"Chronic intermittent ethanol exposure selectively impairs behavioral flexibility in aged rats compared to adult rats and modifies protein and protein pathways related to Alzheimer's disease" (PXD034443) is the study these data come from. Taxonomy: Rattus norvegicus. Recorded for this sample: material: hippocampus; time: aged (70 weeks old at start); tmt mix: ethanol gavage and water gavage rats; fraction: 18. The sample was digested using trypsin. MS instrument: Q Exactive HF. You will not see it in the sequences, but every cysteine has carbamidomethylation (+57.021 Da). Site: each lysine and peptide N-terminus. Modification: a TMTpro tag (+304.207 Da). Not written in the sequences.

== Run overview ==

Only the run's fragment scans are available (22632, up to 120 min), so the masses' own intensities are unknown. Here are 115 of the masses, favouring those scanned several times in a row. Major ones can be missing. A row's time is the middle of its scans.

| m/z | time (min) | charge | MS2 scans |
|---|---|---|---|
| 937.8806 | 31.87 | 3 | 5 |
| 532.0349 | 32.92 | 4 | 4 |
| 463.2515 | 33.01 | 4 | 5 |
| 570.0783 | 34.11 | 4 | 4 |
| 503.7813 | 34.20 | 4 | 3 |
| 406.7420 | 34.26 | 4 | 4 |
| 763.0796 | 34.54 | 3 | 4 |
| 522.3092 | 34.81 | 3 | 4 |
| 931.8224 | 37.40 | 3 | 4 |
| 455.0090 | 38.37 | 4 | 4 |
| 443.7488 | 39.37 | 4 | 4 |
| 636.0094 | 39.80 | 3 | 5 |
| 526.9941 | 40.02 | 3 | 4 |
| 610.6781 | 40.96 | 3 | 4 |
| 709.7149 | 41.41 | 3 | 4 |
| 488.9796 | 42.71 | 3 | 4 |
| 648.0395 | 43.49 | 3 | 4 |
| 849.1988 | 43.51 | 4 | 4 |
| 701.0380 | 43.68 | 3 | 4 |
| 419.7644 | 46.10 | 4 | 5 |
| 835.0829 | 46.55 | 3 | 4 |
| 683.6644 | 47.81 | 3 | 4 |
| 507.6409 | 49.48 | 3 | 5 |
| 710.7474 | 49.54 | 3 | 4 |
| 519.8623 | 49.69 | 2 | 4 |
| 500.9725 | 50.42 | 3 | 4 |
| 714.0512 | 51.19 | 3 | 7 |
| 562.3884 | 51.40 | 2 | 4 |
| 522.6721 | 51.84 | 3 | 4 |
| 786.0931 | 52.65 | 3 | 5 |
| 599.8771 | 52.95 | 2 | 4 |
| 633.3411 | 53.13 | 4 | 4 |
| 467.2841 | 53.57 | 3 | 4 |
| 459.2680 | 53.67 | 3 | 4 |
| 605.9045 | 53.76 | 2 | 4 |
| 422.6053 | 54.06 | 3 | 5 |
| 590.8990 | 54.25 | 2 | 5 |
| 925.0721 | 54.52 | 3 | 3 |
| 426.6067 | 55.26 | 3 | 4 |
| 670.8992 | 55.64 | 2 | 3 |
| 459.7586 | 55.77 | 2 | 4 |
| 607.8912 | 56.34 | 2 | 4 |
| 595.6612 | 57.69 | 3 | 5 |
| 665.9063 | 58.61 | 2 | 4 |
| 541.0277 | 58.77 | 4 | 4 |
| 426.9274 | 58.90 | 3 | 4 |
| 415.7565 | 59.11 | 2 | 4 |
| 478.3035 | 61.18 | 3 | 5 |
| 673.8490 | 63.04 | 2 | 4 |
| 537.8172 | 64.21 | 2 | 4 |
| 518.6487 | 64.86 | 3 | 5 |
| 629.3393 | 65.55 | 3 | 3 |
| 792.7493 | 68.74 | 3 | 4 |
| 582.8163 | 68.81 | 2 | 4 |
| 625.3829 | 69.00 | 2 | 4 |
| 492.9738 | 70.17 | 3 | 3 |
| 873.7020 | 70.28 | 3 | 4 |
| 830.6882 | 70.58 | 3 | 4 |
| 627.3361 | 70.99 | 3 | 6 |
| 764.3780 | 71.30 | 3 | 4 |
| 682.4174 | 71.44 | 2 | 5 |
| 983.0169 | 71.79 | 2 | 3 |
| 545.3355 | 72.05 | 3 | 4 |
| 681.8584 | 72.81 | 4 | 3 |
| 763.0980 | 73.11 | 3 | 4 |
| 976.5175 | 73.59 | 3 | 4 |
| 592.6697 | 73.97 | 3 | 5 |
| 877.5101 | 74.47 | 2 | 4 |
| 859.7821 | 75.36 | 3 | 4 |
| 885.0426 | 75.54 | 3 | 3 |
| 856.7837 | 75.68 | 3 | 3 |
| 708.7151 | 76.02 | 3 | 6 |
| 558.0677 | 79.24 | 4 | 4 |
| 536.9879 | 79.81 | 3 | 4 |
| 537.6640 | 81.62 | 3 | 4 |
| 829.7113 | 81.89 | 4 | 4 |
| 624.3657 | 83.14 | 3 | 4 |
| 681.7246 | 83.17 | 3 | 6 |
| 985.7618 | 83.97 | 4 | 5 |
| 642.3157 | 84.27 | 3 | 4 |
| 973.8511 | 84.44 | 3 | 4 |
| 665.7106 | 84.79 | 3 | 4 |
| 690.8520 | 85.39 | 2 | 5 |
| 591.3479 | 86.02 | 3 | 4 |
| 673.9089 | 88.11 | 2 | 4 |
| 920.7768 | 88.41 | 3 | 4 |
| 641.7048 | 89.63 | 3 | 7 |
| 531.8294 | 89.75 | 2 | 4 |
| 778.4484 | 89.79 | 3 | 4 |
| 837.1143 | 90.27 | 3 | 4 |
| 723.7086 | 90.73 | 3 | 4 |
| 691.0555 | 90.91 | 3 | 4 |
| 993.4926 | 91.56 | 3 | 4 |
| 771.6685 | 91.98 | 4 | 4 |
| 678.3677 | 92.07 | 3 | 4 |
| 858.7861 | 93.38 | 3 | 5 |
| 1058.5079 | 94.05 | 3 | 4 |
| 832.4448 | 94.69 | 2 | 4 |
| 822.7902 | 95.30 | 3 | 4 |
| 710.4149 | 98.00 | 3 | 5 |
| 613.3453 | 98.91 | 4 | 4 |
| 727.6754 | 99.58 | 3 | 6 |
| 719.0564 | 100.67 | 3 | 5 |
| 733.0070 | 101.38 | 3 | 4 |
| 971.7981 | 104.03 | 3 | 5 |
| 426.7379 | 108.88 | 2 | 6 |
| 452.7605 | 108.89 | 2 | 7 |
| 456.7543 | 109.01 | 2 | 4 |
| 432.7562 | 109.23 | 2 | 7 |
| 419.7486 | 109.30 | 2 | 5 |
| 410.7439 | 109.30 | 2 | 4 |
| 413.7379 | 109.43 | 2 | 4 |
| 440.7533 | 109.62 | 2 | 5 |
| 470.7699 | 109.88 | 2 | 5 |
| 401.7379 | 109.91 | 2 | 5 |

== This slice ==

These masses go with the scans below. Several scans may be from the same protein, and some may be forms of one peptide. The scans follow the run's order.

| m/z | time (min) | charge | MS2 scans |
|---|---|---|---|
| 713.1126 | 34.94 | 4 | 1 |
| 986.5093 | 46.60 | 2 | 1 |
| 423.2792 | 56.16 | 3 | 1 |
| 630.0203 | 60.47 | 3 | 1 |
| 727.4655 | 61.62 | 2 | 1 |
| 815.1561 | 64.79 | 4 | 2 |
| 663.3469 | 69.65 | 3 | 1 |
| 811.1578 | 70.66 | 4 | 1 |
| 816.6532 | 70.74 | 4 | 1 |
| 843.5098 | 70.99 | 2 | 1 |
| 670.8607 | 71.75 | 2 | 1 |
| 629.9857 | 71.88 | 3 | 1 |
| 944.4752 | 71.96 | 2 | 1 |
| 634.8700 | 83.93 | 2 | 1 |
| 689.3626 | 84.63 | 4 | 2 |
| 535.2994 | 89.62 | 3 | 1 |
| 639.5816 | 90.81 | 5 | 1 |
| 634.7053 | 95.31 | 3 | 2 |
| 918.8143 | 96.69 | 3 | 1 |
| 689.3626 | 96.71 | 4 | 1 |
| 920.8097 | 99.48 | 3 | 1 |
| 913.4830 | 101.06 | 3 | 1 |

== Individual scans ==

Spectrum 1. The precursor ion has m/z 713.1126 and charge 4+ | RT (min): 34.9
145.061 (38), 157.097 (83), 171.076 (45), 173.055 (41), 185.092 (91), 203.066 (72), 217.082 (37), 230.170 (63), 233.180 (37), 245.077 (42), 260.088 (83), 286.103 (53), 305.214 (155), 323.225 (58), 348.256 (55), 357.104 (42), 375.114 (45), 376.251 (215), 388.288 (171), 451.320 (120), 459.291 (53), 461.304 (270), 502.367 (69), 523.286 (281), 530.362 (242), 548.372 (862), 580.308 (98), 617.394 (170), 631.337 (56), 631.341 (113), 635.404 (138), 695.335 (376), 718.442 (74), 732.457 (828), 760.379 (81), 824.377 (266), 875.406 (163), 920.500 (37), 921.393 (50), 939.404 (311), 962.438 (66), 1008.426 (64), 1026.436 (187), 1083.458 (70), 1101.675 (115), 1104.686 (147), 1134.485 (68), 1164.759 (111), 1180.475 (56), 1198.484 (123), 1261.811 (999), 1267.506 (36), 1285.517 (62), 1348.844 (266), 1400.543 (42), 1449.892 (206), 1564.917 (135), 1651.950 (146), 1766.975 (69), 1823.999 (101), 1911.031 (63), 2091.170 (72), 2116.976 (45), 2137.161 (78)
Ion assignments: [(451.320, "y_1"), (548.372, "y_2"), (635.404, "y_3"), (732.457, "y_4"), (1164.759, "y_5"), (1261.811, "y_6"), (1348.844, "y_7"), (1449.892, "y_8"), (1564.917, "y_9"), (1651.950, "y_10"), (1766.975, "y_11"), (1823.999, "y_12"), (1911.031, "y_13"), (376.251, "b_1"), (523.286, "b_2"), (580.308, "b_3"), (695.335, "b_4"), (824.377, "b_5"), (939.404, "b_6"), (1026.436, "b_7"), (1083.458, "b_8"), (1198.484, "b_9"), (1285.517, "b_10"), (1400.543, "b_11"), (530.362, "y_2-H2O"), (617.394, "y_3-H2O"), (459.291, "b_2-CH4SO"), (631.337, "b_4-CH4SO"), (760.379, "b_5-CH4SO"), (875.406, "b_6-CH4SO"), (921.393, "b_6-H2O"), (962.438, "b_7-CH4SO"), (1008.426, "b_7-H2O"), (1134.485, "b_9-CH4SO"), (1180.475, "b_9-H2O"), (1267.506, "b_10-H2O"), (348.256, "a_1"), (145.061, "int. SG"), (157.097, "int. SP-CO"), (173.055, "int. GD"), (185.092, "int. SP"), (203.066, "int. DS"), (217.082, "int. DT"), (245.077, "int. DE"), (260.088, "int. DSG"), (375.114, "int. DSGD"), (718.442, "int. TSPK"), (305.214, "whole tag")]
Proposed sequence: AM[Oxidation]GDEDSGDSDTSPKPSPK, probability 99%

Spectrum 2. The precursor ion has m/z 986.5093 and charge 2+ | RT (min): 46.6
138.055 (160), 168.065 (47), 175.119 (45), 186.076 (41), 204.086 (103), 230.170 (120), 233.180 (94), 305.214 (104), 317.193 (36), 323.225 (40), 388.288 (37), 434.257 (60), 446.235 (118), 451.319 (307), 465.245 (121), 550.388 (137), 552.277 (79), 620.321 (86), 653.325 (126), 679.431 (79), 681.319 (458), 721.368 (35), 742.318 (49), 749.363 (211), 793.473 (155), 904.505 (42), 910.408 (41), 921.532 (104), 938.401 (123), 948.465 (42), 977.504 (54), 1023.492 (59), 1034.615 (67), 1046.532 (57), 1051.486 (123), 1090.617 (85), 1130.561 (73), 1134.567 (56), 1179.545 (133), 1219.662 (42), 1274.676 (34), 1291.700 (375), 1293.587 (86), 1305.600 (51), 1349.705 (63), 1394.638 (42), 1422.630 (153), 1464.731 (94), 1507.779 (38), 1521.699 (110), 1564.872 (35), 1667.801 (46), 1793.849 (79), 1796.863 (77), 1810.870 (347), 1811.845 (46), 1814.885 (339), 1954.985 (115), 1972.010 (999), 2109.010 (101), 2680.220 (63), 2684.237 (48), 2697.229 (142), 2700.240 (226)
Ion assignments: [(451.319, "y_1"), (550.388, "y_2"), (679.431, "y_3"), (793.473, "y_4"), (921.532, "y_5"), (1034.615, "y_6"), (1291.700, "y_8"), (1507.779, "y_10"), (465.245, "b_1"), (552.277, "b_2"), (681.319, "b_3"), (938.401, "b_5"), (1051.486, "b_6"), (1179.545, "b_7"), (1293.587, "b_8"), (1422.630, "b_9"), (1521.699, "b_10"), (904.505, "y_5-NH3"), (1274.676, "y_8-NH3"), (653.325, "a_3"), (910.408, "a_5"), (1023.492, "a_6"), (1394.638, "a_9"), (977.504, "p-H2O 2+"), (1972.010, "p"), (742.318, "int. PCLQNE"), (305.214, "whole tag")]
Proposed sequence: CSEPCLQNEVK, probability 99%

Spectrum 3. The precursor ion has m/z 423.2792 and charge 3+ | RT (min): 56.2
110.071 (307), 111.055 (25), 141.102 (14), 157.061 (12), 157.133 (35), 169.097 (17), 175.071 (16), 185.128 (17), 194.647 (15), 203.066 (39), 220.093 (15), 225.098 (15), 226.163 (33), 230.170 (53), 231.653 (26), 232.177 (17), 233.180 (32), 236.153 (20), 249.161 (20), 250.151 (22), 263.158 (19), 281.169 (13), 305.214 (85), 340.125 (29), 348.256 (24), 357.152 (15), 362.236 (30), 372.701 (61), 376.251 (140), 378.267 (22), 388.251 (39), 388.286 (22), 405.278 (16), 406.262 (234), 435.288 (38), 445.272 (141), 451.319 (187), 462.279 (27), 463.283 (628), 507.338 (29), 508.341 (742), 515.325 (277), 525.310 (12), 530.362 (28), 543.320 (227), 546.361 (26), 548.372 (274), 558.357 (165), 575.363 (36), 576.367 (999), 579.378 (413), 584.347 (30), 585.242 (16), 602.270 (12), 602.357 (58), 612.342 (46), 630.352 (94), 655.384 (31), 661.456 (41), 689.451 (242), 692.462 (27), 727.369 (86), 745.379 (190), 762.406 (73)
Ion assignments: [(451.319, "y_1"), (226.163, "y_1 2+"), (508.341, "y_2"), (579.378, "y_3"), (692.462, "y_4"), (376.251, "b_1"), (463.283, "b_2"), (576.367, "b_3"), (689.451, "b_4"), (445.272, "b_2-H2O"), (558.357, "b_3-H2O"), (348.256, "a_1"), (435.288, "a_2"), (548.372, "a_3"), (661.456, "a_4"), (157.133, "int. LA-CO"), (185.128, "int. LA"), (305.214, "whole tag")]
Proposed sequence: ASLLAGK, probability 98%

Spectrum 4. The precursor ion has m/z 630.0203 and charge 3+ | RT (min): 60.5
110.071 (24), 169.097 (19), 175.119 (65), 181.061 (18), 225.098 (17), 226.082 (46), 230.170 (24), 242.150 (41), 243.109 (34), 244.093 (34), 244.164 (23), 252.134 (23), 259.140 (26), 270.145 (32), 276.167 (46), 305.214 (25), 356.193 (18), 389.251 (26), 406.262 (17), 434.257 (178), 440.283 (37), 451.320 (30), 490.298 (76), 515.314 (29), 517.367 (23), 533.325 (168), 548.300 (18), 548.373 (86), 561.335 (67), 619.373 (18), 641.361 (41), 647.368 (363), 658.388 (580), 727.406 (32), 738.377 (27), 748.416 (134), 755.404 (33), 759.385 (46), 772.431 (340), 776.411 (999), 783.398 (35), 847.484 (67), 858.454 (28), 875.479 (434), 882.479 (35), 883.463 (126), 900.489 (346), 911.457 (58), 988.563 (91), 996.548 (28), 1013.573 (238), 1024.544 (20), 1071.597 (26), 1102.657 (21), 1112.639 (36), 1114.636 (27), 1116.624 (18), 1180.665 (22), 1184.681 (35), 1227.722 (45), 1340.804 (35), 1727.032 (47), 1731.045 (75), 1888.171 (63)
Ion assignments: [(175.119, "y_1"), (276.167, "y_2"), (389.251, "y_3"), (490.298, "y_4"), (561.335, "y_5"), (658.388, "y_6"), (772.431, "y_7"), (900.489, "y_8"), (1013.573, "y_9"), (1112.639, "y_10"), (434.257, "b_1"), (533.325, "b_2"), (647.368, "b_3"), (776.411, "b_4"), (875.479, "b_5"), (988.563, "b_6"), (1116.624, "b_7"), (259.140, "y_2-NH3"), (641.361, "y_6-NH3"), (755.404, "y_7-NH3"), (882.479, "y_8-H2O"), (883.463, "y_8-NH3"), (996.548, "y_9-NH3"), (515.314, "b_2-H2O"), (759.385, "b_4-NH3"), (858.454, "b_5-NH3"), (406.262, "a_1"), (619.373, "a_3"), (748.416, "a_4"), (847.484, "a_5"), (169.097, "int. PA"), (226.082, "int. NE-H2O"), (242.150, "int. IQ"), (243.109, "int. QN"), (244.093, "int. NE"), (252.134, "int. PAT-H2O"), (270.145, "int. PAT"), (356.193, "int. IQN"), (305.214, "whole tag")]
Proposed sequence: EVNEVIQNPATITR, probability 99%

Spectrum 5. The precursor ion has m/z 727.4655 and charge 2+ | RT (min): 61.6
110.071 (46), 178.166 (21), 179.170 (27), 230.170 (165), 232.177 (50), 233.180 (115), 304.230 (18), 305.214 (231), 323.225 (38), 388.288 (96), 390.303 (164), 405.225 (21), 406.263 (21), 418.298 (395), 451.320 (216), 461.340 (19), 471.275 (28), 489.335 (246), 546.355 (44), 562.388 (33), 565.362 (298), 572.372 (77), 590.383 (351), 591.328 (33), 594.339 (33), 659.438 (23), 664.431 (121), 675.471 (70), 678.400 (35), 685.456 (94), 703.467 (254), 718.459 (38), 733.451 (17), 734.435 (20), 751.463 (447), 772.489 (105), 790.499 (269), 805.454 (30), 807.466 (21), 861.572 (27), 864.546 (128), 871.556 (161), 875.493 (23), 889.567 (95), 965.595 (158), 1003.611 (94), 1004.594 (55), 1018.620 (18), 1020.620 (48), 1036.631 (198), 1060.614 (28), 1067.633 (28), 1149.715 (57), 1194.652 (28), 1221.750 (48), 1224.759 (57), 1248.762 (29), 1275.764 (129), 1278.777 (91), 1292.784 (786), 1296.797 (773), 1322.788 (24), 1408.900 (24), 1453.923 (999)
Ion assignments: [(451.320, "y_1"), (565.362, "y_2"), (664.431, "y_3"), (751.463, "y_4"), (864.546, "y_5"), (965.595, "y_6"), (1036.631, "y_7"), (418.298, "b_1"), (489.335, "b_2"), (590.383, "b_3"), (703.467, "b_4"), (790.499, "b_5"), (889.567, "b_6"), (1003.611, "b_7"), (733.451, "y_4-H2O"), (734.435, "y_4-NH3"), (1018.620, "y_7-H2O"), (572.372, "b_3-H2O"), (685.456, "b_4-H2O"), (772.489, "b_5-H2O"), (871.556, "b_6-H2O"), (390.303, "a_1"), (461.340, "a_2"), (562.388, "a_3"), (675.471, "a_4"), (861.572, "a_6"), (718.459, "p-H2O 2+"), (1453.923, "p"), (305.214, "whole tag")]
Proposed sequence: LATISVNK, probability 99%

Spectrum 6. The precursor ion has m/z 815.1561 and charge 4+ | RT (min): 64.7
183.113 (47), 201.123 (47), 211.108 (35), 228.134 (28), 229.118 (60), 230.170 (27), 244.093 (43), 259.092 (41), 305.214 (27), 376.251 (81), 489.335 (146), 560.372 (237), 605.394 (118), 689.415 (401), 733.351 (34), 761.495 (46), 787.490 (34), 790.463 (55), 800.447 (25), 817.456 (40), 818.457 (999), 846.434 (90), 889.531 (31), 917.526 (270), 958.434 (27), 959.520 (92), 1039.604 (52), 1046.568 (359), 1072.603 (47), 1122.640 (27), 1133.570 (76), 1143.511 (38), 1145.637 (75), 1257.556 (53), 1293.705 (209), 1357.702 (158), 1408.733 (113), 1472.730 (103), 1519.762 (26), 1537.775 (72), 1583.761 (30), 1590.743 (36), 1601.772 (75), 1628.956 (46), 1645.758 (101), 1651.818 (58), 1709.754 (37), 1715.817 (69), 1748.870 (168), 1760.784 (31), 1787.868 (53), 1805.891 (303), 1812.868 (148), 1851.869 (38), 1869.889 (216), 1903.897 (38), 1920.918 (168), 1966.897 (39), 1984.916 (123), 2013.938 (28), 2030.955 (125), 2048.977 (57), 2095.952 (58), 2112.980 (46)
Ion assignments: [(605.394, "y_3"), (761.495, "y_4"), (1039.604, "y_6"), (1357.702, "y_9"), (1472.730, "y_10"), (1601.772, "y_11"), (1715.817, "y_12"), (1812.868, "y_13"), (1869.889, "y_14"), (1984.916, "y_15"), (2112.980, "y_16"), (376.251, "b_1"), (489.335, "b_2"), (560.372, "b_3"), (689.415, "b_4"), (818.457, "b_5"), (917.526, "b_6"), (1046.568, "b_7"), (1145.637, "b_8"), (1122.640, "y_7-CH4SO"), (1293.705, "y_9-CH4SO"), (1408.733, "y_10-CH4SO"), (1537.775, "y_11-CH4SO"), (1583.761, "y_11-H2O"), (1651.818, "y_12-CH4SO"), (1748.870, "y_13-CH4SO"), (1805.891, "y_14-CH4SO"), (1851.869, "y_14-H2O"), (1920.918, "y_15-CH4SO"), (1966.897, "y_15-H2O"), (2048.977, "y_16-CH4SO"), (2095.952, "y_16-NH3"), (800.447, "b_5-H2O"), (790.463, "a_5"), (889.531, "a_6"), (201.123, "int. EV-CO"), (211.108, "int. EV-H2O"), (228.134, "int. VQ"), (229.118, "int. EV"), (244.093, "int. QD"), (259.092, "int. EE"), (305.214, "whole tag")]
Proposed sequence: ALAEEVEVQDGPNEDGNM[Oxidation]FMRPGK, probability 95%

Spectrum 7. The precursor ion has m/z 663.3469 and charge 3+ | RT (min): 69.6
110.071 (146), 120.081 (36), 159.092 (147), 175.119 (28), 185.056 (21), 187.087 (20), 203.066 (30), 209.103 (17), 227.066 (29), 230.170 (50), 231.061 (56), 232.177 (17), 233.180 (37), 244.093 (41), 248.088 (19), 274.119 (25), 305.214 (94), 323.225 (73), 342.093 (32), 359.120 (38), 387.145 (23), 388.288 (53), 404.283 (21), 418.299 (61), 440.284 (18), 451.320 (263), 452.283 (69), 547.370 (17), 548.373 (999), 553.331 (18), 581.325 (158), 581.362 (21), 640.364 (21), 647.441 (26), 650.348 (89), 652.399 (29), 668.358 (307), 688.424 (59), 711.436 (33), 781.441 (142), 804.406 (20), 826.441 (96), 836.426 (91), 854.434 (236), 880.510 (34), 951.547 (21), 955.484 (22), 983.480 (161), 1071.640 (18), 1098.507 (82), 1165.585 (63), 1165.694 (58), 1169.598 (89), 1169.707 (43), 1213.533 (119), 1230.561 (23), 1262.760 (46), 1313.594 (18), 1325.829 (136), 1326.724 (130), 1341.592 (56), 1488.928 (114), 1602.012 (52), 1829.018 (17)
Ion assignments: [(451.320, "y_1"), (548.373, "y_2"), (647.441, "y_3"), (452.283, "b_1"), (581.325, "b_2"), (668.358, "b_3"), (854.434, "b_4"), (983.480, "b_5"), (1098.507, "b_6"), (1213.533, "b_7"), (1341.592, "b_8"), (650.348, "b_3-H2O"), (836.426, "b_4-H2O"), (553.331, "a_2"), (640.364, "a_3"), (826.441, "a_4"), (955.484, "a_5"), (1313.594, "a_8"), (203.066, "int. DD-CO"), (231.061, "int. DD"), (244.093, "int. DQ"), (274.119, "int. SW"), (359.120, "int. DDQ"), (120.081, "Imm-F"), (159.092, "Imm-W"), (305.214, "whole tag")]
Proposed sequence: FESWEDDQVPK, probability 99%

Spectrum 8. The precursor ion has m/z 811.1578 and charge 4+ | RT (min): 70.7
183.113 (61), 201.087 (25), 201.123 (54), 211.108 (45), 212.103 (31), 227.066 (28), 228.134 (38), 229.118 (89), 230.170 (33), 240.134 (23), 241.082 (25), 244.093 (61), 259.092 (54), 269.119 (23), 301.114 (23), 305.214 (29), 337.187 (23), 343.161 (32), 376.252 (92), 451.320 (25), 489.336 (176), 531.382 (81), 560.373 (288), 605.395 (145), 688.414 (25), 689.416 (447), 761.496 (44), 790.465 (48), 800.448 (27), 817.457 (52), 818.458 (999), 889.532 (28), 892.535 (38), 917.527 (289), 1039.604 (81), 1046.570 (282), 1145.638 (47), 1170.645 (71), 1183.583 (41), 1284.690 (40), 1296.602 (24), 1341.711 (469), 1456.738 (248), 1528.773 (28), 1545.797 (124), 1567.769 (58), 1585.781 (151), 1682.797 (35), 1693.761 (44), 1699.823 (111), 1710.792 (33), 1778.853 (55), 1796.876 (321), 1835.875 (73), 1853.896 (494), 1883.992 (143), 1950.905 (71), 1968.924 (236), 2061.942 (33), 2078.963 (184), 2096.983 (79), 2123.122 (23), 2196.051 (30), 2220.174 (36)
Against scan 6, this peptide measures about 15.99 Da lighter. Recurring here: that scan's b_4, b_5, b_6, b_7, b_8, y_3, y_4 and y_6. Moved by the same mass: that scan's y_9 to 1341.711, y_10 to 1456.738, y_11 to 1585.781, y_12 to 1699.823, y_13 to 1796.876.
Ion assignments: [(451.320, "y_1"), (605.395, "y_3"), (761.496, "y_4"), (892.535, "y_5"), (1039.604, "y_6"), (1170.645, "y_7"), (1284.690, "y_8"), (1341.711, "y_9"), (1456.738, "y_10"), (1585.781, "y_11"), (1699.823, "y_12"), (1796.876, "y_13"), (1853.896, "y_14"), (1968.924, "y_15"), (2096.983, "y_16"), (2196.051, "y_17"), (376.252, "b_1"), (489.336, "b_2"), (560.373, "b_3"), (689.416, "b_4"), (818.458, "b_5"), (917.527, "b_6"), (1046.570, "b_7"), (1145.638, "b_8"), (1567.769, "y_11-H2O"), (1682.797, "y_12-NH3"), (1778.853, "y_13-H2O"), (1835.875, "y_14-H2O"), (1950.905, "y_15-H2O"), (2078.963, "y_16-H2O"), (800.448, "b_5-H2O"), (790.465, "a_5"), (889.532, "a_6"), (201.087, "int. AE"), (201.123, "int. EV-CO"), (211.108, "int. EV-H2O"), (212.103, "int. PN"), (228.134, "int. VQ"), (229.118, "int. EV"), (241.082, "int. EE-H2O"), (244.093, "int. QD"), (259.092, "int. EE"), (301.114, "int. QDG"), (343.161, "int. VQD"), (305.214, "whole tag")]
Proposed sequence: ALAEEVEVQDGPNEDGNMFMRPGK, probability 99%

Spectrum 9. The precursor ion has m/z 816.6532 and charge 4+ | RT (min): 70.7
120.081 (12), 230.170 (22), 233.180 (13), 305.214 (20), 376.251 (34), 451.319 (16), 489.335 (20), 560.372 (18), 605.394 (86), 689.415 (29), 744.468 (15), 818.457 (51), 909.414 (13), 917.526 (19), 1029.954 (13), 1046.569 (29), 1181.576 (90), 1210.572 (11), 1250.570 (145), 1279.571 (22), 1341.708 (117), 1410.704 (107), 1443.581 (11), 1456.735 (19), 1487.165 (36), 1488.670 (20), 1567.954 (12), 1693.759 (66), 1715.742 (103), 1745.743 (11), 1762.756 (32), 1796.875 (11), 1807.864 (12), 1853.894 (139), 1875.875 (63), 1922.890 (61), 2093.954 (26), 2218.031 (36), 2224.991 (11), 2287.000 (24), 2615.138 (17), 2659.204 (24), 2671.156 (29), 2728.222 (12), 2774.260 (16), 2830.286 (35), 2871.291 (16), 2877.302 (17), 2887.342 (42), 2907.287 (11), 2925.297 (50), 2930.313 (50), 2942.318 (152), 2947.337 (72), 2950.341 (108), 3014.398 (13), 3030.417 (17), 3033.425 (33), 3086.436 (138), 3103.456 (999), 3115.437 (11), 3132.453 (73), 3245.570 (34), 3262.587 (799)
Compared with scan 8, the neutral mass is about 21.98 Da heavier. Recurring here: that scan's b_6, b_7, y_1, y_3, y_9, y_10, y_13 and y_14. Shifted by that mass: scan 8's y_17 to 2218.031.
Ion assignments: [(451.319, "y_1"), (605.394, "y_3"), (1341.708, "y_9"), (1456.735, "y_10"), (1796.875, "y_13"), (1853.894, "y_14"), (2218.031, "y_17"), (376.251, "b_1"), (489.335, "b_2"), (560.372, "b_3"), (689.415, "b_4"), (818.457, "b_5"), (917.526, "b_6"), (1046.569, "b_7"), (1410.704, "b_10"), (1807.864, "b_14"), (1922.890, "b_15"), (2093.954, "b_17"), (2224.991, "b_18"), (2659.204, "b_21"), (744.468, "y_4-NH3"), (1279.571, "y_20-NH3 2+"), (120.081, "Imm-F"), (305.214, "whole tag")]
Proposed sequence: ALAEEVEVQDGPNEDGNMFMRPGK plus a sodium ion in place of a proton (+21.982 Da), site not determined, probability 90%

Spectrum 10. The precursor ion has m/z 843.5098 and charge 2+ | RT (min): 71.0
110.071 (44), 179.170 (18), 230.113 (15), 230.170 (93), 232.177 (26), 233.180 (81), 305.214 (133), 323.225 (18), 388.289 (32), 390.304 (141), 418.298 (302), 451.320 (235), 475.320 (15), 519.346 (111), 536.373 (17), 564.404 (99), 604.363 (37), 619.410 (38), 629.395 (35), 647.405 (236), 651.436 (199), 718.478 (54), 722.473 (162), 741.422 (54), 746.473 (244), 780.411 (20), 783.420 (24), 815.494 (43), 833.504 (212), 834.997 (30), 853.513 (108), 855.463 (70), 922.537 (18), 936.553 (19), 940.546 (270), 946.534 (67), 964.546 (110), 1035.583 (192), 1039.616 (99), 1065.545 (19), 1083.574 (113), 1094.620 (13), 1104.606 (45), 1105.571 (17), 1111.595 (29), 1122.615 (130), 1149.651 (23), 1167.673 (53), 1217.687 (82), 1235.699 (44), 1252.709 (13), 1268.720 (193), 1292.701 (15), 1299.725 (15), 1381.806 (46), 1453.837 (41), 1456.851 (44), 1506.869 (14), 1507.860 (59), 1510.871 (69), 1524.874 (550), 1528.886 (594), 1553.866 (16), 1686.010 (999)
Ion assignments: [(451.320, "y_1"), (564.404, "y_2"), (651.436, "y_3"), (722.473, "y_4"), (853.513, "y_5"), (940.546, "y_6"), (1039.616, "y_7"), (1167.673, "y_8"), (1268.720, "y_9"), (418.298, "b_1"), (519.346, "b_2"), (647.405, "b_3"), (746.473, "b_4"), (833.504, "b_5"), (964.546, "b_6"), (1035.583, "b_7"), (1122.615, "b_8"), (1235.699, "b_9"), (922.537, "y_6-H2O"), (629.395, "b_3-H2O"), (815.494, "b_5-H2O"), (946.534, "b_6-H2O"), (1104.606, "b_8-H2O"), (1217.687, "b_9-H2O"), (390.304, "a_1"), (619.410, "a_3"), (718.478, "a_4"), (936.553, "a_6"), (1094.620, "a_8"), (834.997, "p-NH3 2+"), (1686.010, "p"), (230.113, "int. TQ"), (305.214, "whole tag")]
Proposed sequence: ITQVSMASLK, probability 99%

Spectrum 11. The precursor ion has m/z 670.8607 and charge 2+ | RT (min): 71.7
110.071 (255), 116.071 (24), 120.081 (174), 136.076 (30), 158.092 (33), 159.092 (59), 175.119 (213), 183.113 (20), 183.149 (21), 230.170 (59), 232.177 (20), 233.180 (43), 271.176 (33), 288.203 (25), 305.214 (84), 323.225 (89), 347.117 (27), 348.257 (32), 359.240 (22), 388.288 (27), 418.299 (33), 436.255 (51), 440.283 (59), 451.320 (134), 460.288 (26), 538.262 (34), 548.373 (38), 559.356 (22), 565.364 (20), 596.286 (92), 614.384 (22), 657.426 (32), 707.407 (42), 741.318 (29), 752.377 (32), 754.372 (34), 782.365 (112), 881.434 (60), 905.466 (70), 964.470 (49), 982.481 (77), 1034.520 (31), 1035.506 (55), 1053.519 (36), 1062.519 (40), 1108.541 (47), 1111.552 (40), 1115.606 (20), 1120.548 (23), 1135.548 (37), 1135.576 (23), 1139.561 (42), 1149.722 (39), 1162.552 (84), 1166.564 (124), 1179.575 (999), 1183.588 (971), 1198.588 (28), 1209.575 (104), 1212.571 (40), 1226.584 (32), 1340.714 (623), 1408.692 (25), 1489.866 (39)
Ion assignments: [(175.119, "y_1"), (288.203, "y_2"), (359.240, "y_3"), (460.288, "y_4"), (559.356, "y_5"), (905.466, "y_7"), (436.255, "b_1"), (596.286, "b_2"), (782.365, "b_3"), (881.434, "b_4"), (982.481, "b_5"), (1053.519, "b_6"), (158.092, "y_1-NH3"), (271.176, "y_2-NH3"), (964.470, "b_5-H2O"), (1035.506, "b_6-H2O"), (754.372, "a_3"), (1340.714, "p"), (159.092, "Imm-W"), (305.214, "whole tag")]
Proposed sequence: MCWVTAIR, probability 99%

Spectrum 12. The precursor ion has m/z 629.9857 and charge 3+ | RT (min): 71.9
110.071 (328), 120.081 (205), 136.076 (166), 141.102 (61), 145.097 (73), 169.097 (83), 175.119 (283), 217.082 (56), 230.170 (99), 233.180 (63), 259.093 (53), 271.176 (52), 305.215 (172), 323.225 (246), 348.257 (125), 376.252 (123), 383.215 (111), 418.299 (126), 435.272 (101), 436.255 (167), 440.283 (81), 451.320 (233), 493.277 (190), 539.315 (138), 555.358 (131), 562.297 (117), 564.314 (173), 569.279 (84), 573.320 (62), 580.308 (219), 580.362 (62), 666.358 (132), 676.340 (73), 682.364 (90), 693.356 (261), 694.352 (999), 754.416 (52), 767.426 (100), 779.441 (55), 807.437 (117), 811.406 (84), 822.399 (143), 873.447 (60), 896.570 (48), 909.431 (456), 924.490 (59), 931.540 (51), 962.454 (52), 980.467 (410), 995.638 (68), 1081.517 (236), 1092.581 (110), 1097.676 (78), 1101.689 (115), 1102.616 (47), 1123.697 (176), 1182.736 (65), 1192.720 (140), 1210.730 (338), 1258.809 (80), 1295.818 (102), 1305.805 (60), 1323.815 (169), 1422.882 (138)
Ion assignments: [(175.119, "y_1"), (435.272, "y_3"), (564.314, "y_4"), (693.356, "y_5"), (822.399, "y_6"), (909.431, "y_7"), (980.467, "y_8"), (1081.517, "y_9"), (436.255, "b_1"), (493.277, "b_2"), (580.308, "b_3"), (694.352, "b_4"), (807.437, "b_5"), (271.176, "y_2-NH3"), (962.454, "y_8-H2O"), (562.297, "b_3-H2O"), (676.340, "b_4-H2O"), (666.358, "a_4"), (779.441, "a_5"), (217.082, "int. SE"), (259.093, "int. EE"), (120.081, "Imm-F"), (305.215, "whole tag")]
Proposed sequence: MGSNLTASEEEFLR, probability 99%

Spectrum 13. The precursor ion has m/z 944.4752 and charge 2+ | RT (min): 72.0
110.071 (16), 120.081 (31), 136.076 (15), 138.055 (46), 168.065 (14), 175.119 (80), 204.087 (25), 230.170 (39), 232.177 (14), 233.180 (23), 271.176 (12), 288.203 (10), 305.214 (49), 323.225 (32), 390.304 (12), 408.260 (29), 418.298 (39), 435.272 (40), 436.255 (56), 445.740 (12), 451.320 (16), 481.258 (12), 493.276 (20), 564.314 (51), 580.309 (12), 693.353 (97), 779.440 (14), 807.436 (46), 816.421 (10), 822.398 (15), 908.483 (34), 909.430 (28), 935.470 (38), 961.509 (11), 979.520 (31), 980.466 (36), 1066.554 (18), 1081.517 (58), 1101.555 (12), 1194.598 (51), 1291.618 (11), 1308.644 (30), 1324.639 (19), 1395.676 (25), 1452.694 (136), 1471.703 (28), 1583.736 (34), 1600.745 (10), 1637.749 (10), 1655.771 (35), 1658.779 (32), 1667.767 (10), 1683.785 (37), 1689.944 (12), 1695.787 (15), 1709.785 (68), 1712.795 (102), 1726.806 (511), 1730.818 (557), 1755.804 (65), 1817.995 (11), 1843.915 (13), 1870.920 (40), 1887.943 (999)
The same neutral mass as scan 12, in a different charge state and at about the same time. Recurring here: scan 12's y_1, y_3, y_4, y_5, y_6, y_7, y_8 and y_9.
Ion assignments: [(175.119, "y_1"), (288.203, "y_2"), (435.272, "y_3"), (564.314, "y_4"), (693.353, "y_5"), (822.398, "y_6"), (909.430, "y_7"), (980.466, "y_8"), (1081.517, "y_9"), (1194.598, "y_10"), (1308.644, "y_11"), (1395.676, "y_12"), (1452.694, "y_13"), (436.255, "b_1"), (493.276, "b_2"), (580.309, "b_3"), (807.436, "b_5"), (908.483, "b_6"), (979.520, "b_7"), (1066.554, "b_8"), (1324.639, "b_10"), (1600.745, "b_12"), (271.176, "y_2-NH3"), (1291.618, "y_11-NH3"), (961.509, "b_7-H2O"), (1583.736, "b_12-NH3"), (408.260, "a_1"), (779.440, "a_5"), (935.470, "p-H2O 2+"), (1887.943, "p"), (120.081, "Imm-F"), (305.214, "whole tag")]
Proposed sequence: MGSNLTASEEEFLR, probability 99%

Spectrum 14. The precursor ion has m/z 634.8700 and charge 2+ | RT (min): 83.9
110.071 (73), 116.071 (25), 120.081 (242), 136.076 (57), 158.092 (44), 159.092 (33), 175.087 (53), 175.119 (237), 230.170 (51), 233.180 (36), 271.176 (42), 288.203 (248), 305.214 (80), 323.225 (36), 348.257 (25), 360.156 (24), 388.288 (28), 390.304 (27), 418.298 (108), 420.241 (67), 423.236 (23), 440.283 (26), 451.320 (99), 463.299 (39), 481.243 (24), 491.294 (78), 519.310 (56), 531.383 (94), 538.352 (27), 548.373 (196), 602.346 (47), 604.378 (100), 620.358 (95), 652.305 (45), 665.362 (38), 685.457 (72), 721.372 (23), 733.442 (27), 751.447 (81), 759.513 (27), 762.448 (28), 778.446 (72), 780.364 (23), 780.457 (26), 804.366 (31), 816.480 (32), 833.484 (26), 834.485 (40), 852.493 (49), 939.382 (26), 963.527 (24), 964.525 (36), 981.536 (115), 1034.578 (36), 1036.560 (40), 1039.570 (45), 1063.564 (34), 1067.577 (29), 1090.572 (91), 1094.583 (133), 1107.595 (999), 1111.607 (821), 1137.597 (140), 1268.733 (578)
Ion assignments: [(175.119, "y_1"), (288.203, "y_2"), (665.362, "y_5"), (778.446, "y_6"), (491.294, "b_1"), (604.378, "b_2"), (751.447, "b_3"), (852.493, "b_4"), (981.536, "b_5"), (158.092, "y_1-NH3"), (271.176, "y_2-NH3"), (733.442, "b_3-H2O"), (834.485, "b_4-H2O"), (963.527, "b_5-H2O"), (463.299, "a_1"), (1268.733, "p"), (120.081, "Imm-F"), (159.092, "Imm-W"), (305.214, "whole tag")]
Proposed sequence: WLFTEIR, probability 99%
Likely co-fragmented peptide: IIPGFMCQGGDFTR (3+, m/z 634.99): y_3 423.236, b_2 531.383, y_6 652.305, b_4 685.457, y_7 780.364

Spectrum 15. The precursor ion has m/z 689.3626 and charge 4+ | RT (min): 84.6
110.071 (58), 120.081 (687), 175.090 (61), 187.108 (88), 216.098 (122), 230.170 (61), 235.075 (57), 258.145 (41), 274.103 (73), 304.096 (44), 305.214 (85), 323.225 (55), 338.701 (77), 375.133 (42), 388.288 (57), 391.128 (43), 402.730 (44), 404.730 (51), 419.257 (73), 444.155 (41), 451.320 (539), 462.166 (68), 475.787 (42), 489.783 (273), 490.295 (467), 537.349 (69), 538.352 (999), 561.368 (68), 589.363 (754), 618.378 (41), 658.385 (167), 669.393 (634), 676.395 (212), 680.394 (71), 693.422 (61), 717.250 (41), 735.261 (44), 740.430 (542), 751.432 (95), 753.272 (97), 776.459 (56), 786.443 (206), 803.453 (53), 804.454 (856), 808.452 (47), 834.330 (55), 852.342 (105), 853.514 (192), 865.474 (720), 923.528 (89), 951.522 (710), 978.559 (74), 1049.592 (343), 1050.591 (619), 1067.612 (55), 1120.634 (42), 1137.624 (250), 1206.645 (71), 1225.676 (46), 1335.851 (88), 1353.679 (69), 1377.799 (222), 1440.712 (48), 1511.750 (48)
Ion assignments: [(451.320, "y_1"), (538.352, "y_2"), (669.393, "y_3"), (740.430, "y_4"), (853.514, "y_5"), (1067.612, "y_7"), (1225.676, "y_9"), (419.257, "b_1"), (490.295, "b_2"), (589.363, "b_3"), (676.395, "b_4"), (804.454, "b_5"), (951.522, "b_6"), (1050.591, "b_7"), (1137.624, "b_8"), (1049.592, "y_7-H2O"), (1120.634, "y_8-H2O"), (658.385, "b_4-H2O"), (786.443, "b_5-H2O"), (1206.645, "b_9-H2O"), (1353.679, "b_10-H2O"), (1440.712, "b_11-H2O"), (1511.750, "b_12-H2O"), (561.368, "a_3"), (776.459, "a_5"), (923.528, "a_6"), (187.108, "int. VS"), (216.098, "int. SQ"), (235.075, "int. SM[Oxidation]"), (258.145, "int. AVS"), (274.103, "int. SAD"), (120.081, "Imm-F"), (305.214, "whole tag")]
Proposed sequence: NAVSQFVSSM[Oxidation]SASADVLAMSK, probability 99%

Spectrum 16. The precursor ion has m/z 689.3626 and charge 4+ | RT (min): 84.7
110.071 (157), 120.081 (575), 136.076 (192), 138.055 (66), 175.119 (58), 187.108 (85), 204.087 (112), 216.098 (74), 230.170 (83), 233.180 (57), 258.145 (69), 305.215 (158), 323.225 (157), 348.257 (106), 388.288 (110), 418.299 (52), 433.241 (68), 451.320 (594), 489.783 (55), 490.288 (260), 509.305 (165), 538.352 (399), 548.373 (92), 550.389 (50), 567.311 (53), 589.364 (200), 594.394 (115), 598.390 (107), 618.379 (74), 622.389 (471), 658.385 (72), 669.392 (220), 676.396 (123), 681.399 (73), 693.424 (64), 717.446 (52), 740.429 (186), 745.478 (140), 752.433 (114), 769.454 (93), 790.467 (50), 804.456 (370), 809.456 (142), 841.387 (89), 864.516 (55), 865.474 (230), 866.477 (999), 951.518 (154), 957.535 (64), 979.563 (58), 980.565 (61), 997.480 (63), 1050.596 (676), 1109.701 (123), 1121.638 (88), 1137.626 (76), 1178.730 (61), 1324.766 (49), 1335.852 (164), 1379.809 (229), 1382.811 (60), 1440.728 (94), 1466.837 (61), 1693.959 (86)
Same precursor as scan 15 and at about the same time. Recurring here: scan 15's b_5, b_6, b_7, b_8, y_1, y_2, y_3 and y_4.
Ion assignments: [(451.320, "y_1"), (538.352, "y_2"), (669.392, "y_3"), (740.429, "y_4"), (589.364, "b_3"), (676.396, "b_4"), (804.456, "b_5"), (951.518, "b_6"), (1050.596, "b_7"), (1137.626, "b_8"), (658.385, "b_4-H2O"), (187.108, "int. VS"), (216.098, "int. SQ"), (258.145, "int. AVS"), (120.081, "Imm-F"), (305.215, "whole tag")]
Proposed sequence: NAVSQFVSSM[Oxidation]SASADVLAMSK, probability 99%

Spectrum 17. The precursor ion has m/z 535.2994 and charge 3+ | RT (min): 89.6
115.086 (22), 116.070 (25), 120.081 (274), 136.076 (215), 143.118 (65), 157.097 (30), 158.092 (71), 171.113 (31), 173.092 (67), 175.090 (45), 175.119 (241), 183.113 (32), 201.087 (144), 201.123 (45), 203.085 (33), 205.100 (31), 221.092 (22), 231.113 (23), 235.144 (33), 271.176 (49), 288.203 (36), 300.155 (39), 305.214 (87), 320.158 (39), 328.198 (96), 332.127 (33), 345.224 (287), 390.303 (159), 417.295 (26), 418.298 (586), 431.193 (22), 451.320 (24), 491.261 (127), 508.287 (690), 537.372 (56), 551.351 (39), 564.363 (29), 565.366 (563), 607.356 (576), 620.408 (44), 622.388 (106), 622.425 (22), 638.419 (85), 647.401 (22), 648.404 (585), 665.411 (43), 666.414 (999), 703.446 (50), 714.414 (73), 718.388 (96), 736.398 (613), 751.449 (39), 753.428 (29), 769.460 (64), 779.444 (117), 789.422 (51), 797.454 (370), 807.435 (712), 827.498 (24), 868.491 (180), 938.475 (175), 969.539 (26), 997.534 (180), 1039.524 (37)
Ion assignments: [(175.119, "y_1"), (288.203, "y_2"), (345.224, "y_3"), (508.287, "y_4"), (607.356, "y_5"), (736.398, "y_6"), (807.435, "y_7"), (938.475, "y_8"), (1039.524, "y_9"), (418.298, "b_1"), (565.366, "b_2"), (666.414, "b_3"), (797.454, "b_4"), (868.491, "b_5"), (997.534, "b_6"), (158.092, "y_1-NH3"), (271.176, "y_2-NH3"), (328.198, "y_3-NH3"), (491.261, "y_4-NH3"), (718.388, "y_6-H2O"), (789.422, "y_7-H2O"), (648.404, "b_3-H2O"), (779.444, "b_4-H2O"), (390.303, "a_1"), (537.372, "a_2"), (638.419, "a_3"), (769.460, "a_4"), (969.539, "a_6"), (143.118, "int. GI-CO"), (171.113, "int. GI"), (173.092, "int. AE-CO"), (175.090, "int. MA-CO"), (201.087, "int. AE"), (203.085, "int. MA"), (221.092, "int. YG"), (300.155, "int. AEV"), (320.158, "int. VYG"), (332.127, "int. MAE"), (431.193, "int. MAEV"), (120.081, "Imm-F"), (136.076, "Imm-Y"), (305.214, "whole tag")]
Proposed sequence: IFTMAEVYGIR, probability 99%

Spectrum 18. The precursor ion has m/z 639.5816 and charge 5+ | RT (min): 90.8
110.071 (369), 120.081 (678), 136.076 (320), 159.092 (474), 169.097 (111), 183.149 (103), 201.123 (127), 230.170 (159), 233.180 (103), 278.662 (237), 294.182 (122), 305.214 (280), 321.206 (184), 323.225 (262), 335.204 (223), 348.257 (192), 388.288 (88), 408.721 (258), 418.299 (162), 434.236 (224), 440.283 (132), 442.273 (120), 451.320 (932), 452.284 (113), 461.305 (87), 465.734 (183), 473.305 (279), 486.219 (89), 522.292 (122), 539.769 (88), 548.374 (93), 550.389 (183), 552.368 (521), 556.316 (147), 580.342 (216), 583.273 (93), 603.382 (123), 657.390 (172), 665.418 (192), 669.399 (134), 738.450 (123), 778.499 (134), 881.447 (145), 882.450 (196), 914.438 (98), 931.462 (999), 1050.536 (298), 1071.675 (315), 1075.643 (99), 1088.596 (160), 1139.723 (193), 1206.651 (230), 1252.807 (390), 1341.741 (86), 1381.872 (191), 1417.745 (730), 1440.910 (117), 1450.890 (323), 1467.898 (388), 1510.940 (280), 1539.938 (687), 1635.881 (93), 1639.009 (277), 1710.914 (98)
Ion assignments: [(451.320, "y_1"), (550.389, "y_2"), (665.418, "y_3"), (778.499, "y_4"), (1071.675, "y_7"), (461.305, "b_2"), (1139.723, "b_9"), (1252.807, "b_10"), (1467.898, "b_12"), (294.182, "int. PPV"), (452.284, "int. PLLQ"), (486.219, "int. PATSE"), (522.292, "int. PPVLD"), (583.273, "int. PATSEP"), (305.214, "whole tag")]
Proposed sequence: GVAGALRPLLQSAVPATSEPPVLDVK, probability 90%

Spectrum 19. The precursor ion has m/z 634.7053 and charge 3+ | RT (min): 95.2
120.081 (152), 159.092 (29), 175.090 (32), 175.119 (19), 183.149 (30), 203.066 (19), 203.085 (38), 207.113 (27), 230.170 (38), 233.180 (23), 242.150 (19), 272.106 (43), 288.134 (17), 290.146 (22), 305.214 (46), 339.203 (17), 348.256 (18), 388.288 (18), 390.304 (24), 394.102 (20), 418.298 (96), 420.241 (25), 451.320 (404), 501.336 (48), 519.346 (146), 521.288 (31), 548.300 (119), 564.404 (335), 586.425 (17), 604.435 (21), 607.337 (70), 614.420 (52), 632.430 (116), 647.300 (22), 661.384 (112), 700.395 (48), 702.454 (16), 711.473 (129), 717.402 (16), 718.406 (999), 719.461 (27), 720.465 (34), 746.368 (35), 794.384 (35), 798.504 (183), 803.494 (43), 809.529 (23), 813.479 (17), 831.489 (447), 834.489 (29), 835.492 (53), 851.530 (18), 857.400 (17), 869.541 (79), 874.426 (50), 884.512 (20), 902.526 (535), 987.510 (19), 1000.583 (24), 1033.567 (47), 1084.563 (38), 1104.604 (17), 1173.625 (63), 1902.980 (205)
Ion assignments: [(451.320, "y_1"), (564.404, "y_2"), (711.473, "y_3"), (798.504, "y_4"), (869.541, "y_5"), (1000.583, "y_6"), (548.300, "b_3"), (661.384, "b_4"), (718.406, "b_5"), (831.489, "b_6"), (902.526, "b_7"), (1033.567, "b_8"), (1104.604, "b_9"), (851.530, "y_5-H2O"), (700.395, "b_5-H2O"), (813.479, "b_6-H2O"), (884.512, "b_7-H2O"), (1173.625, "b_10-H2O"), (803.494, "a_6"), (175.090, "int. AM-CO"), (203.085, "int. AM"), (242.150, "int. GLA"), (120.081, "Imm-F"), (305.214, "whole tag")]
Proposed sequence: GGELGLAMASFLK, probability 99%

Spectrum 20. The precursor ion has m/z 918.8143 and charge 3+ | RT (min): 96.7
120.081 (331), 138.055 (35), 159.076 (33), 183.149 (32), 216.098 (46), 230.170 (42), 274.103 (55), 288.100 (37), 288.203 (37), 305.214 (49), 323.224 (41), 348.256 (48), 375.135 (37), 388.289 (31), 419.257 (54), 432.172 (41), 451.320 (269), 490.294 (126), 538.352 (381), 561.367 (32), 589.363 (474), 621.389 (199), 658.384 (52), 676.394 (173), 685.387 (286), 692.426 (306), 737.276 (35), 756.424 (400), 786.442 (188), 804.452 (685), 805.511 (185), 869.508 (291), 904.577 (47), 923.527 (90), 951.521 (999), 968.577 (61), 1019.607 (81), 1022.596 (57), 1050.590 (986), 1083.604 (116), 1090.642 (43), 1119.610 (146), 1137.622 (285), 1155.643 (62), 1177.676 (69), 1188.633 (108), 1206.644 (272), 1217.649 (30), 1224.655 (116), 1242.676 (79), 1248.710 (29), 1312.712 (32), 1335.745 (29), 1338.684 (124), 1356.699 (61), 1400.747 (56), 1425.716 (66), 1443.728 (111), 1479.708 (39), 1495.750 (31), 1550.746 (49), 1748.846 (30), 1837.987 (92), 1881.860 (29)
The same neutral mass as scan 15, at another charge, but 12 min later. A modification may sit on another residue here, which would move the fragments between the two sites. Recurring here: that scan's b_3, b_4, b_5, b_6, b_7, b_8, y_1 and y_2.
Ion assignments: [(451.320, "y_1"), (538.352, "y_2"), (685.387, "y_3"), (756.424, "y_4"), (869.508, "y_5"), (968.577, "y_6"), (1083.604, "y_7"), (1312.712, "y_10"), (419.257, "b_1"), (490.294, "b_2"), (589.363, "b_3"), (676.394, "b_4"), (804.452, "b_5"), (951.521, "b_6"), (1050.590, "b_7"), (1137.622, "b_8"), (1224.655, "b_9"), (621.389, "y_3-CH4SO"), (692.426, "y_4-CH4SO"), (805.511, "y_5-CH4SO"), (904.577, "y_6-CH4SO"), (1019.607, "y_7-CH4SO"), (1090.642, "y_8-CH4SO"), (1177.676, "y_9-CH4SO"), (1248.710, "y_10-CH4SO"), (1335.745, "y_11-CH4SO"), (658.384, "b_4-H2O"), (786.442, "b_5-H2O"), (1119.610, "b_8-H2O"), (1206.644, "b_9-H2O"), (1495.750, "b_12-H2O"), (561.367, "a_3"), (923.527, "a_6"), (1022.596, "a_7"), (159.076, "int. SA"), (216.098, "int. SQ"), (274.103, "int. SAD"), (120.081, "Imm-F"), (305.214, "whole tag")]
Proposed sequence: NAVSQFVSSMSASADVLAM[Oxidation]SK, probability 99%

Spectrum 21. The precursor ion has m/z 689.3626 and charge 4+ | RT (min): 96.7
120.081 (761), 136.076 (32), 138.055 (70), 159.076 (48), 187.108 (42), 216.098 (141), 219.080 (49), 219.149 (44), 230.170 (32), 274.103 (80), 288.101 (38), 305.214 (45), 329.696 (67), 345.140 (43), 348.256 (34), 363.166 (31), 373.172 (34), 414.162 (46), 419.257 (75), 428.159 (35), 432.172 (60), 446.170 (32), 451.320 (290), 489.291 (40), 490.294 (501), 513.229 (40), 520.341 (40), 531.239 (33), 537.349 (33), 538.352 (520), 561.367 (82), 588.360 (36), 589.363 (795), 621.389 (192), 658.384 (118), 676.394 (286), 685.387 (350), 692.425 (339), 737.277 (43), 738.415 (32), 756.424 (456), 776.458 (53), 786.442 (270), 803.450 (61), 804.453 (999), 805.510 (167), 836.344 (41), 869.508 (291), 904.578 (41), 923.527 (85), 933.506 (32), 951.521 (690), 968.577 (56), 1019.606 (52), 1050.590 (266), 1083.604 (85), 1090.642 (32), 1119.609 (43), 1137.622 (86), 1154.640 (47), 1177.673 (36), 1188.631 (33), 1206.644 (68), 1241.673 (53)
The same precursor as scan 15, but 12 min later. A modification may sit on another residue here, which would move the fragments between the two sites. Recurring here: that scan's b_3, b_4, b_5, b_6, b_7, b_8, y_1 and y_2.
Ion assignments: [(451.320, "y_1"), (538.352, "y_2"), (685.387, "y_3"), (756.424, "y_4"), (869.508, "y_5"), (968.577, "y_6"), (1083.604, "y_7"), (1154.640, "y_8"), (1241.673, "y_9"), (419.257, "b_1"), (490.294, "b_2"), (589.363, "b_3"), (676.394, "b_4"), (804.453, "b_5"), (951.521, "b_6"), (1050.590, "b_7"), (1137.622, "b_8"), (520.341, "y_2-H2O"), (621.389, "y_3-CH4SO"), (692.425, "y_4-CH4SO"), (738.415, "y_4-H2O"), (805.510, "y_5-CH4SO"), (904.578, "y_6-CH4SO"), (1019.606, "y_7-CH4SO"), (1090.642, "y_8-CH4SO"), (1177.673, "y_9-CH4SO"), (658.384, "b_4-H2O"), (786.442, "b_5-H2O"), (933.506, "b_6-H2O"), (1119.609, "b_8-H2O"), (1206.644, "b_9-H2O"), (561.367, "a_3"), (776.458, "a_5"), (923.527, "a_6"), (159.076, "int. SA"), (187.108, "int. VS"), (216.098, "int. SQ"), (219.080, "int. SM"), (274.103, "int. SAD"), (345.140, "int. ASAD"), (363.166, "int. SQF"), (373.172, "int. SADV"), (120.081, "Imm-F"), (305.214, "whole tag")]
Proposed sequence: NAVSQFVSSMSASADVLAM[Oxidation]SK, probability 99%

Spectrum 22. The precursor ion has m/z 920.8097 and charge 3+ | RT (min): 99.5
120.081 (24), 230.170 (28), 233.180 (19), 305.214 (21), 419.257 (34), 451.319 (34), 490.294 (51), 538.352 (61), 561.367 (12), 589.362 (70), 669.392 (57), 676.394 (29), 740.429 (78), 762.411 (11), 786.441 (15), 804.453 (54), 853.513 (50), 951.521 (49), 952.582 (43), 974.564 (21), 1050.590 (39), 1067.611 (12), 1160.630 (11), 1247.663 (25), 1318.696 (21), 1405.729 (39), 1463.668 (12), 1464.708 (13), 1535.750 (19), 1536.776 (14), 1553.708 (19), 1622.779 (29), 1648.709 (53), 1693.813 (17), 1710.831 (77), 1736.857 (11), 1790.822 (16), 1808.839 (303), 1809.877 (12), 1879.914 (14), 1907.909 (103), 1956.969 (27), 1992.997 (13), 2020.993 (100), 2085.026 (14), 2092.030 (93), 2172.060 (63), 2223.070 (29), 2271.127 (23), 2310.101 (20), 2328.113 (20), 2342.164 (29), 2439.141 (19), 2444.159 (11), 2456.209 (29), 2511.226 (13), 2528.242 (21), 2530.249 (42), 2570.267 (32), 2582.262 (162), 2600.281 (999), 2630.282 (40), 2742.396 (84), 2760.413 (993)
Against scan 15, the neutral mass is about 5.99 Da heavier. Recurring here: scan 15's b_5, b_6, b_7, y_1, y_2, y_3, y_4 and y_5.
Ion assignments: [(451.319, "y_1"), (538.352, "y_2"), (669.392, "y_3"), (740.429, "y_4"), (853.513, "y_5"), (952.582, "y_6"), (1160.630, "y_8"), (1247.663, "y_9"), (1318.696, "y_10"), (1405.729, "y_11"), (1536.776, "y_12"), (1710.831, "y_14"), (1956.969, "y_16"), (2085.026, "y_17"), (2172.060, "y_18"), (2271.127, "y_19"), (2342.164, "y_20"), (419.257, "b_1"), (490.294, "b_2"), (589.362, "b_3"), (676.394, "b_4"), (804.453, "b_5"), (951.521, "b_6"), (1050.590, "b_7"), (1808.839, "b_15"), (1907.909, "b_16"), (2020.993, "b_17"), (2092.030, "b_18"), (2223.070, "b_19"), (2310.101, "b_20"), (1693.813, "y_14-NH3"), (786.441, "b_5-H2O"), (1790.822, "b_15-H2O"), (561.367, "a_3"), (1879.914, "a_16"), (1992.997, "a_17"), (2760.413, "p"), (120.081, "Imm-F"), (305.214, "whole tag")]
Proposed sequence: NAVSQFVSSMSASADVLAMSK and a sodium ion in place of a proton (+21.982 Da), position not fixed by the fragments, probability 90%

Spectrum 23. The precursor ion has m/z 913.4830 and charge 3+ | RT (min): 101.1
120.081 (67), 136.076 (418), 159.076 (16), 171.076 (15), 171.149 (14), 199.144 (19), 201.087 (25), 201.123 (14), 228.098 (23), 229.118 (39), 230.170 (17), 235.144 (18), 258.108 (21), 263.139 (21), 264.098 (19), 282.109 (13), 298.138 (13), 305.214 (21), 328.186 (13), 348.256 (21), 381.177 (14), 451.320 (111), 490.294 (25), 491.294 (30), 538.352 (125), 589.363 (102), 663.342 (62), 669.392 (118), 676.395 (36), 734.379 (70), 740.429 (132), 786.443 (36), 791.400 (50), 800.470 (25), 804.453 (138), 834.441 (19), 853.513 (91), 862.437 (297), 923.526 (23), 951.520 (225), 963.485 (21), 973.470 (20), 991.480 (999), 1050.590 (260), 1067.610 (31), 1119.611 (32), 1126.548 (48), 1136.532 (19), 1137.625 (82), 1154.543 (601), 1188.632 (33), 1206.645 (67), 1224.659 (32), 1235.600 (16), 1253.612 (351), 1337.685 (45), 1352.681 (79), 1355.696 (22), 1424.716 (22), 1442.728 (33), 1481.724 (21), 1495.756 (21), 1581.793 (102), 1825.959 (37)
Against scan 20, this peptide measures about 15.99 Da lighter. Recurring here: scan 20's b_4, b_5, b_6, b_7, b_8, b_9, y_1 and y_2. Shifted by that mass: that scan's y_3 to 669.392, y_4 to 740.429, y_5 to 853.513, y_7 to 1067.610.
Ion assignments: [(451.320, "y_1"), (538.352, "y_2"), (669.392, "y_3"), (740.429, "y_4"), (853.513, "y_5"), (1067.610, "y_7"), (490.294, "b_2"), (589.363, "b_3"), (676.395, "b_4"), (804.453, "b_5"), (951.520, "b_6"), (1050.590, "b_7"), (1137.625, "b_8"), (1224.659, "b_9"), (1355.696, "b_10"), (1442.728, "b_11"), (786.443, "b_5-H2O"), (1119.611, "b_8-H2O"), (1206.645, "b_9-H2O"), (1337.685, "b_10-H2O"), (1424.716, "b_11-H2O"), (1495.756, "b_12-H2O"), (923.526, "a_6"), (328.186, "int. DVL"), (120.081, "Imm-F"), (305.214, "whole tag")]
Proposed sequence: NAVSQFVSSMSASADVLAMSK, probability 99%

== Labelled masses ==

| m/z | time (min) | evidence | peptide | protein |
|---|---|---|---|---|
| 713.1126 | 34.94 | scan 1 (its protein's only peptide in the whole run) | AM[Oxidation]GDEDSGDSDTSPKPSPK | Dlgap1 (rests on one peptide) |
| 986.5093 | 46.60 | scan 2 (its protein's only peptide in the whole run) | CSEPCLQNEVK | Grm2 (rests on one peptide) |
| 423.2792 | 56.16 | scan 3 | ASLLAGK | Acot1 (or a close relative) |
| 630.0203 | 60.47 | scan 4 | EVNEVIQNPATITR | Arih1 |
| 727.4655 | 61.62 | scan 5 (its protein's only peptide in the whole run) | LATISVNK | Pcyox1l (rests on one peptide) |
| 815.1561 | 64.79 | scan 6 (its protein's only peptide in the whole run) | ALAEEVEVQDGPNEDGNM[Oxidation]FMRPGK | Cyc1 (rests on one peptide) |
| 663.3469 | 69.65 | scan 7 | FESWEDDQVPK | Lrba |
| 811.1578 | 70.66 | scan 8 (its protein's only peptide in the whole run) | ALAEEVEVQDGPNEDGNMFMRPGK | Cyc1 (rests on one peptide) |
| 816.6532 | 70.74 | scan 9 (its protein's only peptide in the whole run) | ALAEEVEVQDGPNEDGNMFMRPGK + a sodium ion in place of a proton (+21.982 Da) (site open) | Cyc1 (rests on one peptide) |
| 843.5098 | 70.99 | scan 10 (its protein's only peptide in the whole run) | ITQVSMASLK | Exoc2 (rests on one peptide) |
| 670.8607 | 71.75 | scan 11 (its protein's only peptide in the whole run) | MCWVTAIR | Grb14 (rests on one peptide) |
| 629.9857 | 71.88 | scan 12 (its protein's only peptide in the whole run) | MGSNLTASEEEFLR | Ctnnbip1 (rests on one peptide) |
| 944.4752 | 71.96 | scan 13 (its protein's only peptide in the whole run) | MGSNLTASEEEFLR | Ctnnbip1 (rests on one peptide) |
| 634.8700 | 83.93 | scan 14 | WLFTEIR | Lrba |
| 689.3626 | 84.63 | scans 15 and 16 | NAVSQFVSSM[Oxidation]SASADVLAMSK | Uqcrfs1 |
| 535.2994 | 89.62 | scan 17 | IFTMAEVYGIR | Ipo9 |
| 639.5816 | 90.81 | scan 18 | GVAGALRPLLQSAVPATSEPPVLDVK | Uqcrfs1 |
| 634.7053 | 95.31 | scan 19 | GGELGLAMASFLK | Acot1 (or a close relative) |
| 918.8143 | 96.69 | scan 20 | NAVSQFVSSMSASADVLAM[Oxidation]SK | Uqcrfs1 |
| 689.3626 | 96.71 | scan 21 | NAVSQFVSSMSASADVLAM[Oxidation]SK | Uqcrfs1 |
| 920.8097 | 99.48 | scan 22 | NAVSQFVSSMSASADVLAMSK, carrying a sodium ion in place of a proton (+21.982 Da) at an undetermined site | Uqcrfs1 |
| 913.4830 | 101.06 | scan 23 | NAVSQFVSSMSASADVLAMSK | Uqcrfs1 |

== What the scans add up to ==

- Scans 3 and 19: 2 peptides of Acyl-coenzyme A thioesterase 1 (Acot1, O88267). These scans cover residues 175-181 and 234-246 of its 419 residues. Each could also come from a close relative.
- Scans 7 and 14: 2 peptides of Lipopolysaccharide-responsive and beige-like anchor protein (Lrba, A0A0G2JYR4). These scans cover residues 2148-2154 and 2303-2313 of its 2883 residues.
- Scans 15, 16, 18, 20, 21, 22 and 23: 2 peptides of Cytochrome b-c1 complex subunit Rieske, mitochondrial (Uqcrfs1, P20788). These scans cover residues 21-46 and 131-151 of its 274 residues.